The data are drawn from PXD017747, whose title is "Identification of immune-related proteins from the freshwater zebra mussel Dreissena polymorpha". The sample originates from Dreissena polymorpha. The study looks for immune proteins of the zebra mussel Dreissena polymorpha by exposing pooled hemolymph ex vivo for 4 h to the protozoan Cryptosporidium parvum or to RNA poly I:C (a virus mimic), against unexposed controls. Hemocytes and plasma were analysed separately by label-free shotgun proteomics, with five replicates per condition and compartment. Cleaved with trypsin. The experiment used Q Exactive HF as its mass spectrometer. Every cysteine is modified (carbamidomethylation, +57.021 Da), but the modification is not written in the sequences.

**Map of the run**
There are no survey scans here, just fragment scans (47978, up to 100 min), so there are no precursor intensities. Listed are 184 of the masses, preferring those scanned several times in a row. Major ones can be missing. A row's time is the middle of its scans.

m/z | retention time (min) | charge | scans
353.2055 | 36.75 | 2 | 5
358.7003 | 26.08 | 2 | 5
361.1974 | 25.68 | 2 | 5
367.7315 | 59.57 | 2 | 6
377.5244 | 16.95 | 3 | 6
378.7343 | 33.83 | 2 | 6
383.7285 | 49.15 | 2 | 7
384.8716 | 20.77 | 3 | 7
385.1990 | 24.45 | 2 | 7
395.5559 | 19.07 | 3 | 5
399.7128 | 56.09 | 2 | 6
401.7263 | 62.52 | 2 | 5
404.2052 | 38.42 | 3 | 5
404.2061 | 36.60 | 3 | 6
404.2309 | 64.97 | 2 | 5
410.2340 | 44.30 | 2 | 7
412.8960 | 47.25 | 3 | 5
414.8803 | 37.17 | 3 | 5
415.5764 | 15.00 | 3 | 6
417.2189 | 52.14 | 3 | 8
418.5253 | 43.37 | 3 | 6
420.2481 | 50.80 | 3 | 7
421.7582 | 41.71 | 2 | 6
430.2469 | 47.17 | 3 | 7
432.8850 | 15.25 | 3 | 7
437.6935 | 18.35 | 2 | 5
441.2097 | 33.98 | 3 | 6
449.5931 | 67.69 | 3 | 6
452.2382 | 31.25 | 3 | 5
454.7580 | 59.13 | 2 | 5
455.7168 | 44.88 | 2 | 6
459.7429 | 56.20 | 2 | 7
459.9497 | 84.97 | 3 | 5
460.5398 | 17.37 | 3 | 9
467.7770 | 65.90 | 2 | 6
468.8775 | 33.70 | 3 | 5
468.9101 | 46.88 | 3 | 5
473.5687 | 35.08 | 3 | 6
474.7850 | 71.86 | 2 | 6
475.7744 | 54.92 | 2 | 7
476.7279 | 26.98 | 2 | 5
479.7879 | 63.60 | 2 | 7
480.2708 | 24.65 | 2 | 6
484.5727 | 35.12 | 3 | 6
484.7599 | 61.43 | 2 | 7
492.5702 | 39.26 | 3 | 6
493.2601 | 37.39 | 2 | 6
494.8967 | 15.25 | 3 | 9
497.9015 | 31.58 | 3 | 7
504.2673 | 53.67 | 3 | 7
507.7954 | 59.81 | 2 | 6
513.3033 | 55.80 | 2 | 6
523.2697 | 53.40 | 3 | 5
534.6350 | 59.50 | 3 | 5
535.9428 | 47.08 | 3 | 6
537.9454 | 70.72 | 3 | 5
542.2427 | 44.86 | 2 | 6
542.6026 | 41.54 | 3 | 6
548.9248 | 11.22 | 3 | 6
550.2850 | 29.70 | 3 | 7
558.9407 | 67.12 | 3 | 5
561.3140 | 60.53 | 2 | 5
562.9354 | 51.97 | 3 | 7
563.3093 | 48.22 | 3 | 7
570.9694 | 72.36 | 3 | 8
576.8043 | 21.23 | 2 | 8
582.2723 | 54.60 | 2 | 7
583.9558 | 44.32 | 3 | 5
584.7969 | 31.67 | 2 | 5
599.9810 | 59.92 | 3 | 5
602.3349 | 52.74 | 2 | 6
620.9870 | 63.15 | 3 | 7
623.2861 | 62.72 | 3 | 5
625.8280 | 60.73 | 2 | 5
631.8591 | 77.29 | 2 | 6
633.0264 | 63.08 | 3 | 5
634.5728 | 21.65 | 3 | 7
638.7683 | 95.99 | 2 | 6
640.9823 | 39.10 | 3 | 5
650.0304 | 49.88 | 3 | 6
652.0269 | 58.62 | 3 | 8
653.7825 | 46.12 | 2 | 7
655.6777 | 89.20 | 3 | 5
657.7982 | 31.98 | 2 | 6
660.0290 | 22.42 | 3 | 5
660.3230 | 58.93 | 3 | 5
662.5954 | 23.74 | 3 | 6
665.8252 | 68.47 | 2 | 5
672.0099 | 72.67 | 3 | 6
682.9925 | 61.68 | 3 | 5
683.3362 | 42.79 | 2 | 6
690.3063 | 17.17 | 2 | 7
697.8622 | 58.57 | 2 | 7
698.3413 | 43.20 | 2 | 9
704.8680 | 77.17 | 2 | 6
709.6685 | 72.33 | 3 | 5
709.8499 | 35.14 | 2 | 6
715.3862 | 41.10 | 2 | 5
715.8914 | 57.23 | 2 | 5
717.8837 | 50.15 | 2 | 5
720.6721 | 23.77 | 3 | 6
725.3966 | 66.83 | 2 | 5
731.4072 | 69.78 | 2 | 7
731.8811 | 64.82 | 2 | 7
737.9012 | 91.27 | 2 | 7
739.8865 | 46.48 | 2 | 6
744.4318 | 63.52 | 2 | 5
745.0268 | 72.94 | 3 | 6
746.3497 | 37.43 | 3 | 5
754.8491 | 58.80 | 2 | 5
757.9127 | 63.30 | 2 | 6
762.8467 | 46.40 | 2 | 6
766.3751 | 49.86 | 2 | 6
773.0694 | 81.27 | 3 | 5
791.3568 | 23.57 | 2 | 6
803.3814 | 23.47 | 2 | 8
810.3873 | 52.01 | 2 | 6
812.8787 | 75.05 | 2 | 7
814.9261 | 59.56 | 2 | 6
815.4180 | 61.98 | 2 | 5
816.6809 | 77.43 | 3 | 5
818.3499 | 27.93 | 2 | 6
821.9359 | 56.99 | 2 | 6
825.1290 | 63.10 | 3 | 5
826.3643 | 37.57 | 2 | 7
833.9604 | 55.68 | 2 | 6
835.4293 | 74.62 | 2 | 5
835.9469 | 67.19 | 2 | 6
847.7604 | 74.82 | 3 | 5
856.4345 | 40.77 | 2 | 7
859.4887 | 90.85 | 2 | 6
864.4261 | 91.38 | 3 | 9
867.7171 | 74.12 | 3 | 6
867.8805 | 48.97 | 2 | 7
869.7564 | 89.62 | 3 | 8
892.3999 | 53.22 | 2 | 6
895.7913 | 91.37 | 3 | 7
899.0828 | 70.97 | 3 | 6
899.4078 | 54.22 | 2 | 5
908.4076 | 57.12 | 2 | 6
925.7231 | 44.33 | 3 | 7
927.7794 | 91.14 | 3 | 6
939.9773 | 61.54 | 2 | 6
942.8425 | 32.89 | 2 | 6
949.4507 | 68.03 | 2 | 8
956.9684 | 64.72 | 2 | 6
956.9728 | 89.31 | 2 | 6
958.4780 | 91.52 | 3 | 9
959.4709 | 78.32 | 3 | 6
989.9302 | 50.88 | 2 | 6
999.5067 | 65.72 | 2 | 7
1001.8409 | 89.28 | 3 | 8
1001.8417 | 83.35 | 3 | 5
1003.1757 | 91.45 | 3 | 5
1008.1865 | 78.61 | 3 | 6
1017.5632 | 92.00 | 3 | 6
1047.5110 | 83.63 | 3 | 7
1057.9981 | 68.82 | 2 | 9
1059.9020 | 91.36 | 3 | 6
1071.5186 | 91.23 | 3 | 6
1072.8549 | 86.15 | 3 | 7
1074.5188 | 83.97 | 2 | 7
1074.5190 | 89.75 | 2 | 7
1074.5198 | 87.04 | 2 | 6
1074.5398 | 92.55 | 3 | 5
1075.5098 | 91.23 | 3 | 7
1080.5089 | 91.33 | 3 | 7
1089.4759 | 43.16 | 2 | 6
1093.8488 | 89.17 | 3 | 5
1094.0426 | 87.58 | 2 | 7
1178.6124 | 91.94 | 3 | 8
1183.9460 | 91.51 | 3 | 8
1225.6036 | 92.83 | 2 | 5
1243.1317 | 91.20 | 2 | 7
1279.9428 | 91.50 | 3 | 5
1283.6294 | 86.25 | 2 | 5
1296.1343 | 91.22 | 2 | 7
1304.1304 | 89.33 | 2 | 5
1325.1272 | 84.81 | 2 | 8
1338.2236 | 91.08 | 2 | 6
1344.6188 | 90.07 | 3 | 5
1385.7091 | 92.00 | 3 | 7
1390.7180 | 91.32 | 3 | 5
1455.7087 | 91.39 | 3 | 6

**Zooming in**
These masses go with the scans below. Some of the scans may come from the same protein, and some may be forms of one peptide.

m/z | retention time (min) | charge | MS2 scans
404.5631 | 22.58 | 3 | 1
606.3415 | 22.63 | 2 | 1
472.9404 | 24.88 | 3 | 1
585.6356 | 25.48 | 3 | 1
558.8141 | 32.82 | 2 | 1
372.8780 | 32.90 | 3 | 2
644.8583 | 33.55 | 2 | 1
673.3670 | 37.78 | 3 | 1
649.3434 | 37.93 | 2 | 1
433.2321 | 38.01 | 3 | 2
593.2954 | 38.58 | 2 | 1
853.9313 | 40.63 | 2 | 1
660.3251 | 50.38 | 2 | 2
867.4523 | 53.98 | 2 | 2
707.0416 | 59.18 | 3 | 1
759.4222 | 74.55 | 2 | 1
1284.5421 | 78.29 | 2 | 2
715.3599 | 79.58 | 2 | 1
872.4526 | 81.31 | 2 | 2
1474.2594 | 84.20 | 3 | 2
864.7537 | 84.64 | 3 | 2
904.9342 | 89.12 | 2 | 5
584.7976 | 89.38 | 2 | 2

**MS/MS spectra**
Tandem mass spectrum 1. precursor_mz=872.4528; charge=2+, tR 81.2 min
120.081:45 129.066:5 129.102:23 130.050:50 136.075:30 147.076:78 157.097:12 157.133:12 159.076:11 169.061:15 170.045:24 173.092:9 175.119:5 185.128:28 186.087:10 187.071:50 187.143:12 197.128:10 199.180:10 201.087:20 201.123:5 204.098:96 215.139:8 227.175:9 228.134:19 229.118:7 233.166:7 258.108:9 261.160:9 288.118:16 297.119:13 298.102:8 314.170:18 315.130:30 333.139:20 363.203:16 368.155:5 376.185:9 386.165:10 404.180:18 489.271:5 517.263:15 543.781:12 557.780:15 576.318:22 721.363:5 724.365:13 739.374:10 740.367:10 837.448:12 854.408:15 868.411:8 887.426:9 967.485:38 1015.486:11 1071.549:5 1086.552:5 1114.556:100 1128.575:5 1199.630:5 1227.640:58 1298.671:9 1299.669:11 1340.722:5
Suggested sequence: VGAYGKYDLFILAEGQ
Confidence: 99%
Lower-ranked matches: nothing close
Source protein: MIB/HERC2 domain-containing protein (DPMN_077952, A0A9D3YQA5)
Fragment matches:
120.081,imm(F)
129.066,y1-H2O
129.102,a2
130.050,y1-NH3
136.075,imm(Y)
147.076,y1
157.097,b2
157.133,internal-LA-CO
173.092,internal-AE-CO
185.128,internal-LA
186.087,y2-H2O
187.071,y2-NH3
199.180,internal-IL-CO
201.087,internal-AE
201.123,internal-DL-CO
204.098,y2
227.175,internal-IL
228.134,b3
229.118,internal-DL
233.166,internal-LF-CO
258.108,internal-AEG
261.160,internal-LF
314.170,internal-LAE
315.130,y3-H2O
333.139,y3
376.185,internal-DLF
386.165,y4-H2O
404.180,y4
489.271,internal-DLFI
517.263,y5
557.780,b10^2
576.318,b6
721.363,b7-H2O
739.374,b7
854.408,b8
967.485,b9
1114.556,b10
1227.640,b11
1340.722,b12

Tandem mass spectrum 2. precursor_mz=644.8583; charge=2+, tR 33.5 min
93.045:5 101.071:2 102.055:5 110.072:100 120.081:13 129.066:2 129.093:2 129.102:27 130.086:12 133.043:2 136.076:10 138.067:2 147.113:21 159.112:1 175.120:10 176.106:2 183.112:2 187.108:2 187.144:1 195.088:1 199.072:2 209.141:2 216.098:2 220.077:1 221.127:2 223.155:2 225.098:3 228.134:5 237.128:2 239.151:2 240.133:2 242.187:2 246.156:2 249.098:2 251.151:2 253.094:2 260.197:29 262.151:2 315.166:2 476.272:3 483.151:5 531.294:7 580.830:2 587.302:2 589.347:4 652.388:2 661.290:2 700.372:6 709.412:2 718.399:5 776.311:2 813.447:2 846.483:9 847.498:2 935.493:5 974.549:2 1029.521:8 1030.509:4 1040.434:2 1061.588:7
Suggested sequence: AGVSQKEITDLK
Confidence: 99%
Lower-ranked matches: nothing close
Source protein: MIB/HERC2 domain-containing protein (DPMN_077952, A0A9D3YQA5)
Fragment matches:
101.071,a2
102.055,imm(E)
129.066,b2
129.102,y1-H2O
130.086,y1-NH3
147.113,y1
228.134,b3
242.187,y2-H2O
260.197,y2
315.166,b4
476.272,y4
531.294,y9^2
580.830,y10^2
718.399,y6
813.447,b8
974.549,y8
1029.521,b10
1061.588,y9

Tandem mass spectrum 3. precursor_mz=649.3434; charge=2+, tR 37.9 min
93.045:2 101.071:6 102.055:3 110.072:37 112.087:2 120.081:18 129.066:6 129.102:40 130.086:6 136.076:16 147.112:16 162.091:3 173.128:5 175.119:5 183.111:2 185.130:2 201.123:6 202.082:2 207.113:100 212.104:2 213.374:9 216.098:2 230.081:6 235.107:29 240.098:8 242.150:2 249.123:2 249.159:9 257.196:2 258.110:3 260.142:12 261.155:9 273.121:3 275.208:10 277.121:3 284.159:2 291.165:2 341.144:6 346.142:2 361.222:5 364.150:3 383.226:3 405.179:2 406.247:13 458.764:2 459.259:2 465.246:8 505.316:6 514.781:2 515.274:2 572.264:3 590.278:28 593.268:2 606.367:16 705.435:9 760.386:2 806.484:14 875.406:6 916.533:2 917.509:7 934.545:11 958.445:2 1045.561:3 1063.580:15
Suggested sequence: SFEQTVTVMKK
Confidence: 99%
Lower-ranked matches: nothing close
Source protein: MIB/HERC2 domain-containing protein (DPMN_077952, A0A9D3YQA5)
Fragment matches:
101.071,imm(Q)
102.055,imm(E)
120.081,imm(F)
129.102,y1-H2O
130.086,y1-NH3
147.112,y1
173.128,internal-TV-CO
183.111,internal-TV-H2O
201.123,internal-TV
207.113,a2
235.107,b2
240.098,internal-EQ-H2O
257.196,y2-H2O
258.110,internal-EQ
260.142,internal-MK
275.208,y2
346.142,b3-H2O
364.150,b3
405.179,internal-FEQ
406.247,y3
458.764,y8-H2O^2
459.259,y8-NH3^2
505.316,y4
606.367,y5
705.435,y6
806.484,y7
875.406,b8-NH3
916.533,y8-H2O
917.509,y8-NH3
934.545,y8
1045.561,y9-H2O
1063.580,y9

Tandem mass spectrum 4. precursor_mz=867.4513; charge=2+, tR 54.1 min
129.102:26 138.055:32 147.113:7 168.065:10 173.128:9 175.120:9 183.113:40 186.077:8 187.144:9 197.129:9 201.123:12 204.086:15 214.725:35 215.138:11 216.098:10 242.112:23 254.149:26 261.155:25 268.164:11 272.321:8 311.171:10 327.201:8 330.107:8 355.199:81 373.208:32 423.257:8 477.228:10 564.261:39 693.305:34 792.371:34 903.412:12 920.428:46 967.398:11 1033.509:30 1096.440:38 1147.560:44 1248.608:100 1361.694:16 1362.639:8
Suggested sequence: LSATITNIQVESSENK
Confidence: 99%
Lower-ranked matches: nothing close
Source protein: MIB/HERC2 domain-containing protein (DPMN_077952, A0A9D3YQA5)
Fragment matches:
129.102,y1-H2O
147.113,y1
173.128,a2
183.113,b2-H2O
187.144,internal-TI-CO
197.129,internal-TI-H2O
201.123,b2
215.138,internal-TI
216.098,internal-TN
254.149,b3-H2O
261.155,y2
355.199,b4-H2O
373.208,b4
477.228,y4
564.261,y5
693.305,y6
792.371,y7
903.412,y8-NH3
920.428,y8
1033.509,y9
1147.560,y10
1248.608,y11
1361.694,y12

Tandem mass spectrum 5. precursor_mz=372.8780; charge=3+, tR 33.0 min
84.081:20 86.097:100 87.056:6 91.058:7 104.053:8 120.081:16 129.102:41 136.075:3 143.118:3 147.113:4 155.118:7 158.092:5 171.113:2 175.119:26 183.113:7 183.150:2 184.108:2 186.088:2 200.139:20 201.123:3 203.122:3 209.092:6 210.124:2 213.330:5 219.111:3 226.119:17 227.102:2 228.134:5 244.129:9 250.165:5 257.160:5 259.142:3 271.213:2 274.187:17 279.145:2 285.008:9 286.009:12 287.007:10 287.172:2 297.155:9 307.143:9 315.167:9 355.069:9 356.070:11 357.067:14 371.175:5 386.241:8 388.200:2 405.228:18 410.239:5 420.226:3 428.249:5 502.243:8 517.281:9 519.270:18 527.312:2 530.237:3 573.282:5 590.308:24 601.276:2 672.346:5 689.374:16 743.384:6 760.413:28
Suggested sequence: IDKAVANMVR
Confidence: 99%
Lower-ranked matches: nothing close
Source protein: MIB/HERC2 domain-containing protein (DPMN_077952, A0A9D3YQA5)
Fragment matches:
84.081,imm(K-NH3)
86.097,imm(L/I)
87.056,imm(N)
104.053,imm(M)
143.118,internal-AV-CO
158.092,y1-NH3
171.113,internal-AV
175.119,y1
186.088,internal-AN
200.139,internal-KA
201.123,a2
244.129,internal-DK
257.160,y2-NH3
274.187,y2
315.167,internal-DKA
388.200,y3-NH3
405.228,y3
410.239,b4-H2O
428.249,b4
502.243,y4-NH3
519.270,y4
573.282,y5-NH3
590.308,y5
672.346,y6-NH3
689.374,y6
743.384,y7-NH3
760.413,y7

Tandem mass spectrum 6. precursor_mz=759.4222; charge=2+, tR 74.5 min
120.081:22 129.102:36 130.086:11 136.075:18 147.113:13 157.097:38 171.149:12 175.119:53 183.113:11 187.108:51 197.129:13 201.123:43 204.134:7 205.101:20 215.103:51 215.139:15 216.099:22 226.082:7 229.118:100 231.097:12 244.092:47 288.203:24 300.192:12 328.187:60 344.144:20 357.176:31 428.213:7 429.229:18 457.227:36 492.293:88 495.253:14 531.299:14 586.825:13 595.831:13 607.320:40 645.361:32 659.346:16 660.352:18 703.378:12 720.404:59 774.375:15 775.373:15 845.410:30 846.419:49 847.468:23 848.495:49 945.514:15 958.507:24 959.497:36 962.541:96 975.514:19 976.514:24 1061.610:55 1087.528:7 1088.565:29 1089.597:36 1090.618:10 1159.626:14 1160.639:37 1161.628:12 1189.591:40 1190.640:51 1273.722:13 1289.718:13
Suggested sequence: LDVEVNKLDGLFR
Confidence: 99%
Lower-ranked matches: nothing close
Source protein: MIB/HERC2 domain-containing protein (DPMN_077952, A0A9D3YQA5)
Fragment matches:
120.081,imm(F)
175.119,y1
187.108,internal-DV-CO
201.123,a2
215.103,internal-DV
229.118,b2
300.192,a3
328.187,b3
344.144,internal-DVE
457.227,b4
492.293,y4
586.825,y10-H2O^2
595.831,y10^2
607.320,y5
645.361,y11^2
703.378,y6-NH3
720.404,y6
848.495,y7
945.514,y8-NH3
962.541,y8
1061.610,y9
1289.718,y11

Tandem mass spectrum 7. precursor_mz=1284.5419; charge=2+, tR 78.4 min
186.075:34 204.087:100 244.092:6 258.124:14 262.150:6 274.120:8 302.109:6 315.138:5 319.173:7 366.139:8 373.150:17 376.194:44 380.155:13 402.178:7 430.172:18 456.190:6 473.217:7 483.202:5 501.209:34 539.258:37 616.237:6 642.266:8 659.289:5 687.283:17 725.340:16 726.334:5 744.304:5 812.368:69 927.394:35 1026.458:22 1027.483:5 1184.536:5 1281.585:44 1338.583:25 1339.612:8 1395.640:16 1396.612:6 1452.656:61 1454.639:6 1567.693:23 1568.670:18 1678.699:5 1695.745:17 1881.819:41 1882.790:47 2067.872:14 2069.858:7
Suggested sequence: GADWAWGEQDGGGPGTVDSWYGGSR
Confidence: 99%
Lower-ranked matches: nothing close
Source protein: MIB/HERC2 domain-containing protein (DPMN_077952, A0A9D3YQA5)
Fragment matches:
244.092,b3
258.124,internal-WA
262.150,y2
274.120,internal-SW
319.173,y3
373.150,internal-ADW
376.194,y4
402.178,a4
430.172,b4
473.217,a5
483.202,b5-H2O
501.209,b5
539.258,y5
659.289,a6
687.283,b6
725.340,y6
744.304,b7
812.368,y7
927.394,y8
1026.458,y9
1184.536,y11
1281.585,y12
1395.640,y14
1452.656,y15
1567.693,y16
1678.699,y17-NH3
1695.745,y17
1881.819,y19
2067.872,y20

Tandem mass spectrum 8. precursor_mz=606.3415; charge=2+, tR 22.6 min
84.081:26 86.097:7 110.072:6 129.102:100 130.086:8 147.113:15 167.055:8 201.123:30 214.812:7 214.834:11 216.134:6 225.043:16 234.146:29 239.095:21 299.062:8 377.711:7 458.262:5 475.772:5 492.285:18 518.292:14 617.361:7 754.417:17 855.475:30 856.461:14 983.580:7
Suggested sequence: DLKTHVNGISK
Confidence: 99%
Lower-ranked matches: nothing close
Source protein: MIB/HERC2 domain-containing protein (DPMN_077952, A0A9D3YQA5)
Fragment matches:
84.081,imm(K-NH3)
86.097,imm(L/I)
110.072,imm(H)
129.102,y1-H2O
130.086,y1-NH3
147.113,y1
201.123,a2
216.134,y2-H2O
234.146,y2
377.711,y7^2
458.262,b4
492.285,y9^2
518.292,y5
617.361,y6
754.417,y7
855.475,y8
983.580,y9

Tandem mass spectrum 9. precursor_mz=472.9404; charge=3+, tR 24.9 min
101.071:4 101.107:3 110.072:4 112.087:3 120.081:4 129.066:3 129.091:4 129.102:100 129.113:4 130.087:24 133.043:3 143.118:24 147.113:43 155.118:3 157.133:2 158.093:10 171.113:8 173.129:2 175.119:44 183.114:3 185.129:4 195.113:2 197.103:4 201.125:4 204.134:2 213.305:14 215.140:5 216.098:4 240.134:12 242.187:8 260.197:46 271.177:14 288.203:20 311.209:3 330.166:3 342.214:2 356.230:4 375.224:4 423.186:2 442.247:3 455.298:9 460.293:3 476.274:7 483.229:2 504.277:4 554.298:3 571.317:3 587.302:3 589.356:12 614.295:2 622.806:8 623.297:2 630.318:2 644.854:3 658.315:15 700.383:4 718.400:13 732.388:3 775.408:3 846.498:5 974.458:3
Relative to scan 2, the neutral mass is about 128.10 Da heavier. The peaks in common include scan 2's y1, y2, y4 and y6. Shifted by that mass: that scan's b3 to 356.230 (b4 here).
Suggested sequence: KAGVSQKEITDLK
Confidence: 99%
Lower-ranked matches: nothing close
Source protein: MIB/HERC2 domain-containing protein (DPMN_077952, A0A9D3YQA5)
Fragment matches:
101.071,imm(Q)
101.107,a1
120.081,b3-H2O^2
129.102,y1-H2O
130.087,y1-NH3
147.113,y1
183.114,b2-NH3
240.134,b3-NH3
242.187,y2-H2O
260.197,y2
330.166,internal-ITD
356.230,b4
375.224,y3
476.274,y4
554.298,b6-NH3
571.317,b6
589.356,y5
644.854,y12^2
700.383,y6-H2O
718.400,y6
846.498,y7

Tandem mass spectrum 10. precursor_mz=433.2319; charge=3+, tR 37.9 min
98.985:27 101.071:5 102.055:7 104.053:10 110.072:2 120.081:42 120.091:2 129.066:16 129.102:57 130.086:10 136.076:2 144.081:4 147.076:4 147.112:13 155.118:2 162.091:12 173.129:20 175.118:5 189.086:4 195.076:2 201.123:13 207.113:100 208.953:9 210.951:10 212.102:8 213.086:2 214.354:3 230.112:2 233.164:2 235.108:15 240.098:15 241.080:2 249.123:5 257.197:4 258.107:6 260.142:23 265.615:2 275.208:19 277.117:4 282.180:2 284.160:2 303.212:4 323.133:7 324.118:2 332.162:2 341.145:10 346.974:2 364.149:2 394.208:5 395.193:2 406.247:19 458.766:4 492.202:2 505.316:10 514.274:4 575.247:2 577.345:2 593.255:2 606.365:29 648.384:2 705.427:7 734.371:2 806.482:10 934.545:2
The same neutral mass as scan 3, in a different charge state and at about the same time. Recurring here: scan 3's y1, y2, y3, y4, y5, y6, y7 and y8.
Suggested sequence: SFEQTVTVMKK
Confidence: 99%
Lower-ranked matches: nothing close
Source protein: MIB/HERC2 domain-containing protein (DPMN_077952, A0A9D3YQA5)
Fragment matches:
101.071,imm(Q)
102.055,imm(E)
104.053,imm(M)
120.081,imm(F)
129.102,y1-H2O
130.086,y1-NH3
147.112,y1
173.129,internal-TV-CO
201.123,internal-TV
207.113,a2
212.102,internal-QT-H2O
230.112,internal-QT
235.108,b2
240.098,internal-EQ-H2O
249.123,internal-FE-CO
257.197,y2-H2O
258.107,internal-EQ
260.142,internal-MK
275.208,y2
277.117,internal-FE
332.162,internal-TVM
364.149,b3
406.247,y3
458.766,y8-H2O^2
492.202,b4
505.316,y4
575.247,b5-H2O
593.255,b5
606.365,y5
705.427,y6
806.482,y7
934.545,y8

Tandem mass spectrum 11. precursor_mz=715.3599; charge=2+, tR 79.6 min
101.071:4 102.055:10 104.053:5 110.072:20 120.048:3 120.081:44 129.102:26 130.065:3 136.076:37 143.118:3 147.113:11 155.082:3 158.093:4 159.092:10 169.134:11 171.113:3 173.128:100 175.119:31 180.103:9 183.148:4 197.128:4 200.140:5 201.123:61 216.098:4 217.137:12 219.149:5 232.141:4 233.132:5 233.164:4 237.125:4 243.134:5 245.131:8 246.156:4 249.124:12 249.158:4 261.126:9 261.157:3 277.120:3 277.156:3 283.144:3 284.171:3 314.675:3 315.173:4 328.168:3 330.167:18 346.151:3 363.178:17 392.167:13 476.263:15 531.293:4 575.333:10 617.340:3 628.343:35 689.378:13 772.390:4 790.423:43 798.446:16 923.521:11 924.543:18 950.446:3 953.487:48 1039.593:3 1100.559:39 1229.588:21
Suggested sequence: SLEFYTNVLGMR
Confidence: 99%
Lower-ranked matches: nothing close
Source protein: lactoylglutathione lyase (DPMN_102025, A0A9D4RA83)
Fragment matches:
102.055,imm(E)
104.053,imm(M)
120.081,imm(F)
136.076,imm(Y)
143.118,internal-LG-CO
158.093,y1-NH3
171.113,internal-LG
173.128,a2
175.119,y1
201.123,b2
216.098,internal-TN
243.134,internal-LE
249.124,internal-EF-CO
277.120,internal-EF
330.167,b3
346.151,y3-NH3
363.178,y3
476.263,y4
575.333,y5
689.378,y6
790.423,y7
953.487,y8
1100.559,y9
1229.588,y10

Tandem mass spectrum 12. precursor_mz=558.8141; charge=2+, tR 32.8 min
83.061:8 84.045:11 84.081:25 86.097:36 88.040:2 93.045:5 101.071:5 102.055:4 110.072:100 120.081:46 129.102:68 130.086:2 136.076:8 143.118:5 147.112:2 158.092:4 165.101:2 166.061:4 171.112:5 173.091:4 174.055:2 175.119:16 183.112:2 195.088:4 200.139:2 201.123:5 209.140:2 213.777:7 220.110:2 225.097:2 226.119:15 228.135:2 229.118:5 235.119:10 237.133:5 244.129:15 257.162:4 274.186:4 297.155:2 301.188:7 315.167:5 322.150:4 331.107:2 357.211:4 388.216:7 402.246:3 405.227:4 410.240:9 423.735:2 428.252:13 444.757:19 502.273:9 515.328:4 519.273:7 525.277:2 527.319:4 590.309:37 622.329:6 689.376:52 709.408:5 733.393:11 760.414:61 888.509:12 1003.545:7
The same neutral mass as scan 5, at another charge and at about the same time. The peaks in common include that scan's b4, y1, y2, y3, y4, y5, y6 and y7.
Suggested sequence: IDKAVANMVR
Confidence: 99%
Lower-ranked matches: nothing close
Source protein: MIB/HERC2 domain-containing protein (DPMN_077952, A0A9D3YQA5)
Fragment matches:
84.081,imm(K-NH3)
86.097,imm(L/I)
88.040,imm(D)
143.118,internal-AV-CO
158.092,y1-NH3
171.112,internal-AV
175.119,y1
200.139,internal-KA
201.123,a2
229.118,b2
244.129,internal-DK
257.162,y2-NH3
274.186,y2
315.167,internal-DKA
357.211,b3
405.227,y3
410.240,b4-H2O
428.252,b4
444.757,y8^2
502.273,y9^2
519.273,y4
527.319,b5
590.309,y5
689.376,y6
760.414,y7
888.509,y8
1003.545,y9

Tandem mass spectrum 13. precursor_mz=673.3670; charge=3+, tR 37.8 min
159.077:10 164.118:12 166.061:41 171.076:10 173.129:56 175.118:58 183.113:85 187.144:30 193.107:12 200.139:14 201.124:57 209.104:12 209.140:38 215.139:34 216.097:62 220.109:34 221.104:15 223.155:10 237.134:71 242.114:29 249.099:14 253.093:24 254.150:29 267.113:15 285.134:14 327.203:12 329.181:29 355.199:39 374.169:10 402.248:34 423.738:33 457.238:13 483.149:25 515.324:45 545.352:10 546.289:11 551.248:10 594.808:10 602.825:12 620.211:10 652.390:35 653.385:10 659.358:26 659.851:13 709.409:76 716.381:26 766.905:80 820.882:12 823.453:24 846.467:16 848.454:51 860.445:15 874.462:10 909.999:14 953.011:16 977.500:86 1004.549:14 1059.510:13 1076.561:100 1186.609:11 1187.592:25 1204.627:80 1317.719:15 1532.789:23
Compared with scan 4, the neutral mass is about 284.19 Da heavier. The peaks in common include scan 4's b2. Shifted by that mass: that scan's y2 to 545.352 (y4 here), y5 to 848.454 (y7 here), y6 to 977.500 (y8 here), y7 to 1076.561 (y9 here), y8 to 1204.627 (y10 here).
Suggested sequence: LSATITNIQVESSENKRK
Confidence: 99%
Lower-ranked matches: nothing close
Source protein: MIB/HERC2 domain-containing protein (DPMN_077952, A0A9D3YQA5)
Fragment matches:
159.077,internal-SA
173.129,a2
183.113,b2-H2O
187.144,internal-TI-CO
201.124,b2
215.139,internal-TI
216.097,internal-TN
254.150,b3-H2O
329.181,y5-NH3^2
355.199,b4-H2O
457.238,internal-TNIQ
545.352,y4
602.825,y10^2
659.358,y11^2
716.381,y12^2
766.905,y13^2
823.453,y14^2
848.454,y7
953.011,y17^2
977.500,y8
1076.561,y9
1186.609,y10-H2O
1187.592,y10-NH3
1204.627,y10
1317.719,y11
1532.789,y13

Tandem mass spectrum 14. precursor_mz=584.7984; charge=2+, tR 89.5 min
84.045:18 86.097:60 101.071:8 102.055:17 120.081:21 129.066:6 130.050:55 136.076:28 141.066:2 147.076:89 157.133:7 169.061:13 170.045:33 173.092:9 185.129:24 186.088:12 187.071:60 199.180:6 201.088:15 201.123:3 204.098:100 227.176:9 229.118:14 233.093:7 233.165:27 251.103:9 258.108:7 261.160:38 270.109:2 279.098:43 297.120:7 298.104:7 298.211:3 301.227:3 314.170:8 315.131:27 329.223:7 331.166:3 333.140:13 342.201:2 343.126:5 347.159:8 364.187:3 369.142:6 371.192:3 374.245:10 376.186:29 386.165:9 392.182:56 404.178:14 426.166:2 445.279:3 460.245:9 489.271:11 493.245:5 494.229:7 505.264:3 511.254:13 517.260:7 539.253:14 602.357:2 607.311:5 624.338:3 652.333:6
Compared with scan 1, this peptide measures about 575.31 Da lighter. Recurring here: scan 1's y1, y2, y3, y4 and y5. Shifted by that mass: that scan's b8 to 279.098 (b2 here), b9 to 392.182 (b3 here), b10 to 539.253 (b4 here), b11 to 652.333 (b5 here).
Suggested sequence: YDLFILAEGQ
Confidence: 99%
Lower-ranked matches: nothing close
Source protein: MIB/HERC2 domain-containing protein (DPMN_077952, A0A9D3YQA5)
Fragment matches:
84.045,imm(E-H2O)
86.097,imm(L/I)
101.071,imm(Q)
102.055,imm(E)
120.081,imm(F)
129.066,y1-H2O
130.050,y1-NH3
136.076,imm(Y)
147.076,y1
157.133,internal-LA-CO
173.092,internal-AE-CO
185.129,internal-LA
186.088,y2-H2O
187.071,y2-NH3
199.180,internal-IL-CO
201.088,internal-AE
201.123,internal-DL-CO
204.098,y2
227.176,internal-IL
229.118,internal-DL
233.165,internal-LF-CO
251.103,a2
258.108,internal-AEG
261.160,internal-LF
279.098,b2
298.211,internal-ILA
314.170,internal-LAE
315.131,y3-H2O
333.140,y3
364.187,a3
371.192,internal-LAEG
374.245,internal-LFI
376.186,internal-DLF
386.165,y4-H2O
392.182,b3
404.178,y4
445.279,internal-FILA
489.271,internal-DLFI
511.254,a4
517.260,y5
539.253,b4
624.338,a5
652.333,b5

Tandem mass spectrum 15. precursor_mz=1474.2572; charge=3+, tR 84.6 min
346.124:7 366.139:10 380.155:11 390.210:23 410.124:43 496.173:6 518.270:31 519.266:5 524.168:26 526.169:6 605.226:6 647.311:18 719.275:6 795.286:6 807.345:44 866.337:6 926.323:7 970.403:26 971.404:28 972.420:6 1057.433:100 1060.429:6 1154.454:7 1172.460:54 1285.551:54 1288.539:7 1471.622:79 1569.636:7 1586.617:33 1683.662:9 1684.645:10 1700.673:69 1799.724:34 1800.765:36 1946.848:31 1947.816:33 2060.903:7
Suggested sequence: not identified

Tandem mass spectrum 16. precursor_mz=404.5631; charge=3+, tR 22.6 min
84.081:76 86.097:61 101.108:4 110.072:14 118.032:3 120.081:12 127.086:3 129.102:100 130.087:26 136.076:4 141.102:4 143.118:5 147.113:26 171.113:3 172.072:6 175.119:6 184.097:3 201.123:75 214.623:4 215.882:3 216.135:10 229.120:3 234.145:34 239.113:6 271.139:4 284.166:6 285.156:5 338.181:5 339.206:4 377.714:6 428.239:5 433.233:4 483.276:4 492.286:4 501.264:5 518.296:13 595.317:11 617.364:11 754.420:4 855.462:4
Same neutral mass as scan 8, at another charge and at about the same time. The peaks in common include scan 8's y1, y2, y5, y6, y7, y7^2, y8 and y9^2.
Suggested sequence: DLKTHVNGISK
Confidence: 99%
Lower-ranked matches: nothing close
Source protein: MIB/HERC2 domain-containing protein (DPMN_077952, A0A9D3YQA5)
Fragment matches:
84.081,imm(K-NH3)
86.097,imm(L/I)
101.108,imm(K)
110.072,imm(H)
129.102,y1-H2O
130.087,y1-NH3
143.118,internal-GI-CO
147.113,y1
171.113,internal-GI
172.072,internal-NG
201.123,a2
216.135,y2-H2O
229.120,b2
234.145,y2
239.113,internal-TH
271.139,internal-VNG
285.156,internal-NGI
338.181,internal-THV
339.206,b3-H2O
377.714,y7^2
428.239,y8^2
433.233,b8^2
483.276,y9-H2O^2
492.286,y9^2
501.264,y5-NH3
518.296,y5
595.317,b5
617.364,y6
754.420,y7
855.462,y8

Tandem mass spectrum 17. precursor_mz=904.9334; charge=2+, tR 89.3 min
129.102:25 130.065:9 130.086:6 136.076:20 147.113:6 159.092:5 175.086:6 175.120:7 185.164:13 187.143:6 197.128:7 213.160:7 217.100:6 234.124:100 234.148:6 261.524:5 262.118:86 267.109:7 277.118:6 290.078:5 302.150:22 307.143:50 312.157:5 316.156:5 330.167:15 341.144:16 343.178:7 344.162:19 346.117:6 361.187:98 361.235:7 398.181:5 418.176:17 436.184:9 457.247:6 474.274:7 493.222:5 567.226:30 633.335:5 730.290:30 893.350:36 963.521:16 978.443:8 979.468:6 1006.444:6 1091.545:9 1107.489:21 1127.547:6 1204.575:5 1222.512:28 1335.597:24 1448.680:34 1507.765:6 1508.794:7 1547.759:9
Suggested sequence: NFVLLDTLYYMECK
Confidence: 99%
Lower-ranked matches: nothing close
Source protein: Sushi domain-containing protein (DPMN_097607, A0A9D4R5W0)
Fragment matches:
129.102,y1-H2O
130.086,y1-NH3
136.076,imm(Y)
147.113,y1
185.164,internal-VL-CO
213.160,internal-VL
234.124,a2
262.118,b2
290.078,internal-EC
307.143,y2
312.157,internal-LDT-H2O
330.167,internal-LDT
343.178,b3-H2O
344.162,b3-NH3
361.187,b3
418.176,y3-H2O
436.184,y3
457.247,b4-NH3
474.274,b4
567.226,y4
730.290,y5
893.350,y6
1006.444,y7
1107.489,y8
1222.512,y9
1335.597,y10
1448.680,y11
1547.759,y12

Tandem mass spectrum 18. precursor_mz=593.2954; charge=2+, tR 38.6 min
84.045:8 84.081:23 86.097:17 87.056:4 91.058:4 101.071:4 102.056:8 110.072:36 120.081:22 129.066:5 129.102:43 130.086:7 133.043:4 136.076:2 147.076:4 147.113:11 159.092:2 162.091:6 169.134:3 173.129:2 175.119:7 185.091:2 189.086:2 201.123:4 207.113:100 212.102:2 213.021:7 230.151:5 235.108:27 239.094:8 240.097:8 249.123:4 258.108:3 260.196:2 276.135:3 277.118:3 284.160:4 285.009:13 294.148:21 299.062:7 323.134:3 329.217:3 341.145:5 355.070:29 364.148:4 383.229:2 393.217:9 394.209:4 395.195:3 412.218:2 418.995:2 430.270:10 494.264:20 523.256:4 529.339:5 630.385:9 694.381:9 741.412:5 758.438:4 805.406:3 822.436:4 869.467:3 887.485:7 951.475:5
Against scan 3, this peptide measures about 112.10 Da lighter. The peaks in common include scan 3's b2, b3 and y1. Moved by the same mass: scan 3's y3 to 294.148 (y2 here), y4 to 393.217 (y3 here), y5 to 494.264 (y4 here), y7 to 694.381 (y6 here), y8 to 822.436 (y7 here).
Suggested sequence: SFEQTVTVM[Oxidation]K
Confidence: 99%
Lower-ranked matches: nothing close
Source protein: MIB/HERC2 domain-containing protein (DPMN_077952, A0A9D3YQA5)
Fragment matches:
84.045,imm(E-H2O)
84.081,imm(K-NH3)
101.071,imm(Q)
102.056,imm(E)
120.081,imm(F)
129.102,y1-H2O
130.086,y1-NH3
147.113,y1
173.129,internal-TV-CO
201.123,internal-TV
207.113,a2
230.151,y2-CH4SO
235.108,b2
240.097,internal-EQ-H2O
258.108,internal-EQ
276.135,y2-H2O
277.118,y2-NH3
294.148,y2
329.217,y3-CH4SO
364.148,b3
393.217,y3
494.264,y4
630.385,y6-CH4SO
694.381,y6
758.438,y7-CH4SO
805.406,y7-NH3
822.436,y7
887.485,y8-CH4SO
951.475,y8

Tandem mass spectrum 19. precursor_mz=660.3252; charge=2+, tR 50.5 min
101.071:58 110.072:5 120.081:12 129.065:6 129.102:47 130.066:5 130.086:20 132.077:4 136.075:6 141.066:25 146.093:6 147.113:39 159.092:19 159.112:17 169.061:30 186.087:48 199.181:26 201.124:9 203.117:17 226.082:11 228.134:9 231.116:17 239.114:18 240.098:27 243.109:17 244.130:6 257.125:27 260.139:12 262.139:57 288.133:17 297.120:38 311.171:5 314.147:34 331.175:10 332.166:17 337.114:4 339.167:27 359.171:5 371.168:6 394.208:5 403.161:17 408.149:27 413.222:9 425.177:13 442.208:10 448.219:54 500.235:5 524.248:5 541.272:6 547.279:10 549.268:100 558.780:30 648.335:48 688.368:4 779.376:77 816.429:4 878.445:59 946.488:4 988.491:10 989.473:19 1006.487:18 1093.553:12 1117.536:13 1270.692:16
Suggested sequence: ANQQVMVTWDK
Confidence: 99%
Lower-ranked matches: nothing close
Source protein: MIB/HERC2 domain-containing protein (DPMN_077952, A0A9D3YQA5)
Fragment matches:
101.071,imm(Q)
129.102,y1-H2O
130.086,y1-NH3
147.113,y1
159.092,imm(W)
169.061,b2-NH3
186.087,b2
201.124,internal-VT
228.134,internal-QV
231.116,internal-VM
243.109,internal-NQ
244.130,y2-H2O
257.125,internal-QQ
260.139,internal-TW-CO
262.139,y2
288.133,internal-TW
297.120,b3-NH3
314.147,b3
332.166,internal-MVT
371.168,internal-NQQ
403.161,internal-TWD
425.177,b4-NH3
442.208,b4
448.219,y3
524.248,b5-NH3
541.272,b5
549.268,y4
558.780,y9-H2O^2
648.335,y5
779.376,y6
878.445,y7
988.491,y8-H2O
989.473,y8-NH3
1117.536,y9-NH3

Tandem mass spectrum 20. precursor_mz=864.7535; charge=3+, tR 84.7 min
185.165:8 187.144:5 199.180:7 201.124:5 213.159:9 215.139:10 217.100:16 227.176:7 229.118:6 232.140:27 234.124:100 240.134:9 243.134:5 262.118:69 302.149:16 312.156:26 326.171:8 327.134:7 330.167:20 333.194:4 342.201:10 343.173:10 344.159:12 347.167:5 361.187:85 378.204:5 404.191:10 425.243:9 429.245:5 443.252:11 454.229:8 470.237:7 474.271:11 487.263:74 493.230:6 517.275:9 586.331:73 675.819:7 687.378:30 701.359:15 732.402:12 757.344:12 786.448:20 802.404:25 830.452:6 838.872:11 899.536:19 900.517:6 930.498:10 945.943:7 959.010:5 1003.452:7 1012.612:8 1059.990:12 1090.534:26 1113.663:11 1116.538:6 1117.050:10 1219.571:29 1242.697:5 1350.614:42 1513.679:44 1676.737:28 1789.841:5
Compared with scan 17, this peptide measures about 783.39 Da heavier. Recurring here: that scan's b2, b3 and b4. Moved by the same mass: scan 17's y1 to 930.498 (y8 here), y2 to 1090.534 (y9 here), y3 to 1219.571 (y10 here), y4 to 1350.614 (y11 here), y5 to 1513.679 (y12 here).
Suggested sequence: NFVLLDTLYYMECKTDVPNTR
Confidence: 99%
Lower-ranked matches: nothing close
Source protein: Sushi domain-containing protein (DPMN_097607, A0A9D4R5W0)
Fragment matches:
185.165,internal-VL-CO
187.144,internal-TL-CO
199.180,internal-LL-CO
201.124,internal-LD-CO
213.159,internal-VL
215.139,internal-TL
227.176,internal-LL
229.118,internal-LD
234.124,a2
262.118,b2
312.156,internal-DVP
327.134,internal-YY
330.167,internal-LDT
333.194,a3
342.201,internal-LLD
343.173,b3-H2O
344.159,b3-NH3
361.187,b3
378.204,internal-TLY
443.252,internal-LLDT
470.237,y4-NH3
474.271,b4
487.263,y4
493.230,internal-DTLY
586.331,y5
675.819,y11^2
701.359,y6
757.344,y12^2
802.404,y7
838.872,y13^2
930.498,y8
945.943,y15^2
1003.452,y16^2
1059.990,y17^2
1090.534,y9
1116.538,y18^2
1219.571,y10
1350.614,y11
1513.679,y12
1676.737,y13
1789.841,y14

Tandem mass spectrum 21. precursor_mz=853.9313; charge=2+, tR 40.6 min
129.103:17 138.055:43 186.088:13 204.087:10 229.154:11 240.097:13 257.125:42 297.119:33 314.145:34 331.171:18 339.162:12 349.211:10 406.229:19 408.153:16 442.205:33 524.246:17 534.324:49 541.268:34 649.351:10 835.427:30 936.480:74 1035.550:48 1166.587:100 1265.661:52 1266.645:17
Against scan 19, the neutral mass is about 387.21 Da heavier. Shared peaks include scan 19's b2, b3, b4 and b5. Moved by the same mass: scan 19's y1 to 534.324 (y5 here), y2 to 649.351 (y6 here), y3 to 835.427 (y7 here), y4 to 936.480 (y8 here), y5 to 1035.550 (y9 here).
Suggested sequence: ANQQVMVTWDKGTTK
Confidence: 99%
Lower-ranked matches: nothing close
Source protein: MIB/HERC2 domain-containing protein (DPMN_077952, A0A9D3YQA5)
Fragment matches:
129.103,y1-H2O
186.088,b2
257.125,internal-QQ
297.119,b3-NH3
314.145,b3
349.211,y3
406.229,y4
442.205,b4
524.246,b5-NH3
534.324,y5
541.268,b5
649.351,y6
835.427,y7
936.480,y8
1035.550,y9
1166.587,y10
1265.661,y11

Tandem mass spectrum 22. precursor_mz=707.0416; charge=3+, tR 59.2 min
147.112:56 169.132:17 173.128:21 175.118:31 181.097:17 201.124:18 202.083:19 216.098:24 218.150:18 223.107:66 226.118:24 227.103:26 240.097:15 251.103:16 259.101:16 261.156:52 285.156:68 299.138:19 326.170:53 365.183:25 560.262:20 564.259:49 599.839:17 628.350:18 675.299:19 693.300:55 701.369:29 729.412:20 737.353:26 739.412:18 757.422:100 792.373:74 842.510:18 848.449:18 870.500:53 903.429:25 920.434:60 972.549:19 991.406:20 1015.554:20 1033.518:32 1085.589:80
Suggested sequence: LDRLSATITNIQVESSENK with an M+1 precursor
Confidence: 99%
Lower-ranked matches: nothing close
Source protein: MIB/HERC2 domain-containing protein (DPMN_077952, A0A9D3YQA5)
Fragment matches:
147.112,y1
201.124,a2
216.098,internal-TN
261.156,y2
564.259,y5
599.839,b11^2
675.299,y6-H2O
693.300,y6
739.412,b7-H2O
757.422,b7
792.373,y7
842.510,a8
870.500,b8
920.434,y8
1033.518,y9
1085.589,b10

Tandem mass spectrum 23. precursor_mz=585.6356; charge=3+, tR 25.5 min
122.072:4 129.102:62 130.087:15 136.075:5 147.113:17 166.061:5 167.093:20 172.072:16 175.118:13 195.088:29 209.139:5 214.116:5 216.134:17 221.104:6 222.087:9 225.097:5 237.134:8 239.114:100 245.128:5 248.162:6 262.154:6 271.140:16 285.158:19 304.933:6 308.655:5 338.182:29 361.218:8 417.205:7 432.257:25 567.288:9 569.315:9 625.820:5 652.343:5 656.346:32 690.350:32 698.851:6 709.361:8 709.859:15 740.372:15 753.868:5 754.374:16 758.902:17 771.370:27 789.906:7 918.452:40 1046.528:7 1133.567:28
Suggested sequence: THVNGISKFDSHAVSR
Confidence: 99%
Lower-ranked matches: nothing close
Source protein: MIB/HERC2 domain-containing protein (DPMN_077952, A0A9D3YQA5)
Fragment matches:
172.072,internal-NG
175.118,y1
209.139,internal-HV-CO
214.116,internal-VN
216.134,internal-SK
221.104,b2-H2O
225.097,internal-SH
237.134,internal-HV
239.114,b2
245.128,y2-NH3
262.154,y2
271.140,internal-VNG
285.158,y5^2
338.182,b3
361.218,y3
432.257,y4
567.288,y10^2
569.315,y5
652.343,y12^2
656.346,y6
709.361,b7
758.902,y14^2
771.370,y7
918.452,y8
1046.528,y9
1133.567,y10

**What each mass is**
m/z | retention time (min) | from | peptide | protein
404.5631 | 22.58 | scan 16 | DLKTHVNGISK | MIB/HERC2 domain-containing protein (A0A9D3YQA5)
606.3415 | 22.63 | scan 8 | DLKTHVNGISK | MIB/HERC2 domain-containing protein (A0A9D3YQA5)
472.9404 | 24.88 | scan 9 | KAGVSQKEITDLK | MIB/HERC2 domain-containing protein (A0A9D3YQA5)
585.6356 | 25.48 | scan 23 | THVNGISKFDSHAVSR | MIB/HERC2 domain-containing protein (A0A9D3YQA5)
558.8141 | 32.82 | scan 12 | IDKAVANMVR | MIB/HERC2 domain-containing protein (A0A9D3YQA5)
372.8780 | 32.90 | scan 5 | IDKAVANMVR | MIB/HERC2 domain-containing protein (A0A9D3YQA5)
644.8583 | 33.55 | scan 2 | AGVSQKEITDLK | MIB/HERC2 domain-containing protein (A0A9D3YQA5)
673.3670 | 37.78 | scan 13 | LSATITNIQVESSENKRK | MIB/HERC2 domain-containing protein (A0A9D3YQA5)
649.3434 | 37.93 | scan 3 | SFEQTVTVMKK | MIB/HERC2 domain-containing protein (A0A9D3YQA5)
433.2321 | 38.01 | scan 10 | SFEQTVTVMKK | MIB/HERC2 domain-containing protein (A0A9D3YQA5)
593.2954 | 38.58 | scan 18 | SFEQTVTVM[Oxidation]K | MIB/HERC2 domain-containing protein (A0A9D3YQA5)
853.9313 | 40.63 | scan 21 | ANQQVMVTWDKGTTK | MIB/HERC2 domain-containing protein (A0A9D3YQA5)
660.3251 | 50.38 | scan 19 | ANQQVMVTWDK | MIB/HERC2 domain-containing protein (A0A9D3YQA5)
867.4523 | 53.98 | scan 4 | LSATITNIQVESSENK | MIB/HERC2 domain-containing protein (A0A9D3YQA5)
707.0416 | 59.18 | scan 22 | LDRLSATITNIQVESSENK with an M+1 precursor | MIB/HERC2 domain-containing protein (A0A9D3YQA5)
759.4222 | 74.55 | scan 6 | LDVEVNKLDGLFR | MIB/HERC2 domain-containing protein (A0A9D3YQA5)
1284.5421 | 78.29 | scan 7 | GADWAWGEQDGGGPGTVDSWYGGSR | MIB/HERC2 domain-containing protein (A0A9D3YQA5)
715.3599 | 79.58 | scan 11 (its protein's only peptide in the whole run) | SLEFYTNVLGMR | lactoylglutathione lyase (A0A9D4RA83) (rests on one peptide)
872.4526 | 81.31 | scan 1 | VGAYGKYDLFILAEGQ | MIB/HERC2 domain-containing protein (A0A9D3YQA5)
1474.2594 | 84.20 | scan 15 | unassigned | -
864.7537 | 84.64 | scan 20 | NFVLLDTLYYMECKTDVPNTR | Sushi domain-containing protein (A0A9D4R5W0)
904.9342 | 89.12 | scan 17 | NFVLLDTLYYMECK | Sushi domain-containing protein (A0A9D4R5W0)
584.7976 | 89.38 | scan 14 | YDLFILAEGQ | MIB/HERC2 domain-containing protein (A0A9D3YQA5)

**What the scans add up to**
- Scans 1, 2, 3, 4, 5, 6, 7, 8, 9, 10, 12, 13, 14, 16, 18, 19, 21, 22 and 23: 16 peptides of MIB/HERC2 domain-containing protein (DPMN_077952, A0A9D3YQA5). These scans cover residues 87-99, 109-129, 176-186, 190-208, 237-259, 323-362 and 368-383 of its 383 residues.
- Scans 17 and 20: 2 peptides of Sushi domain-containing protein (DPMN_097607, A0A9D4R5W0). These scans cover residues 132-152 of its 335 residues.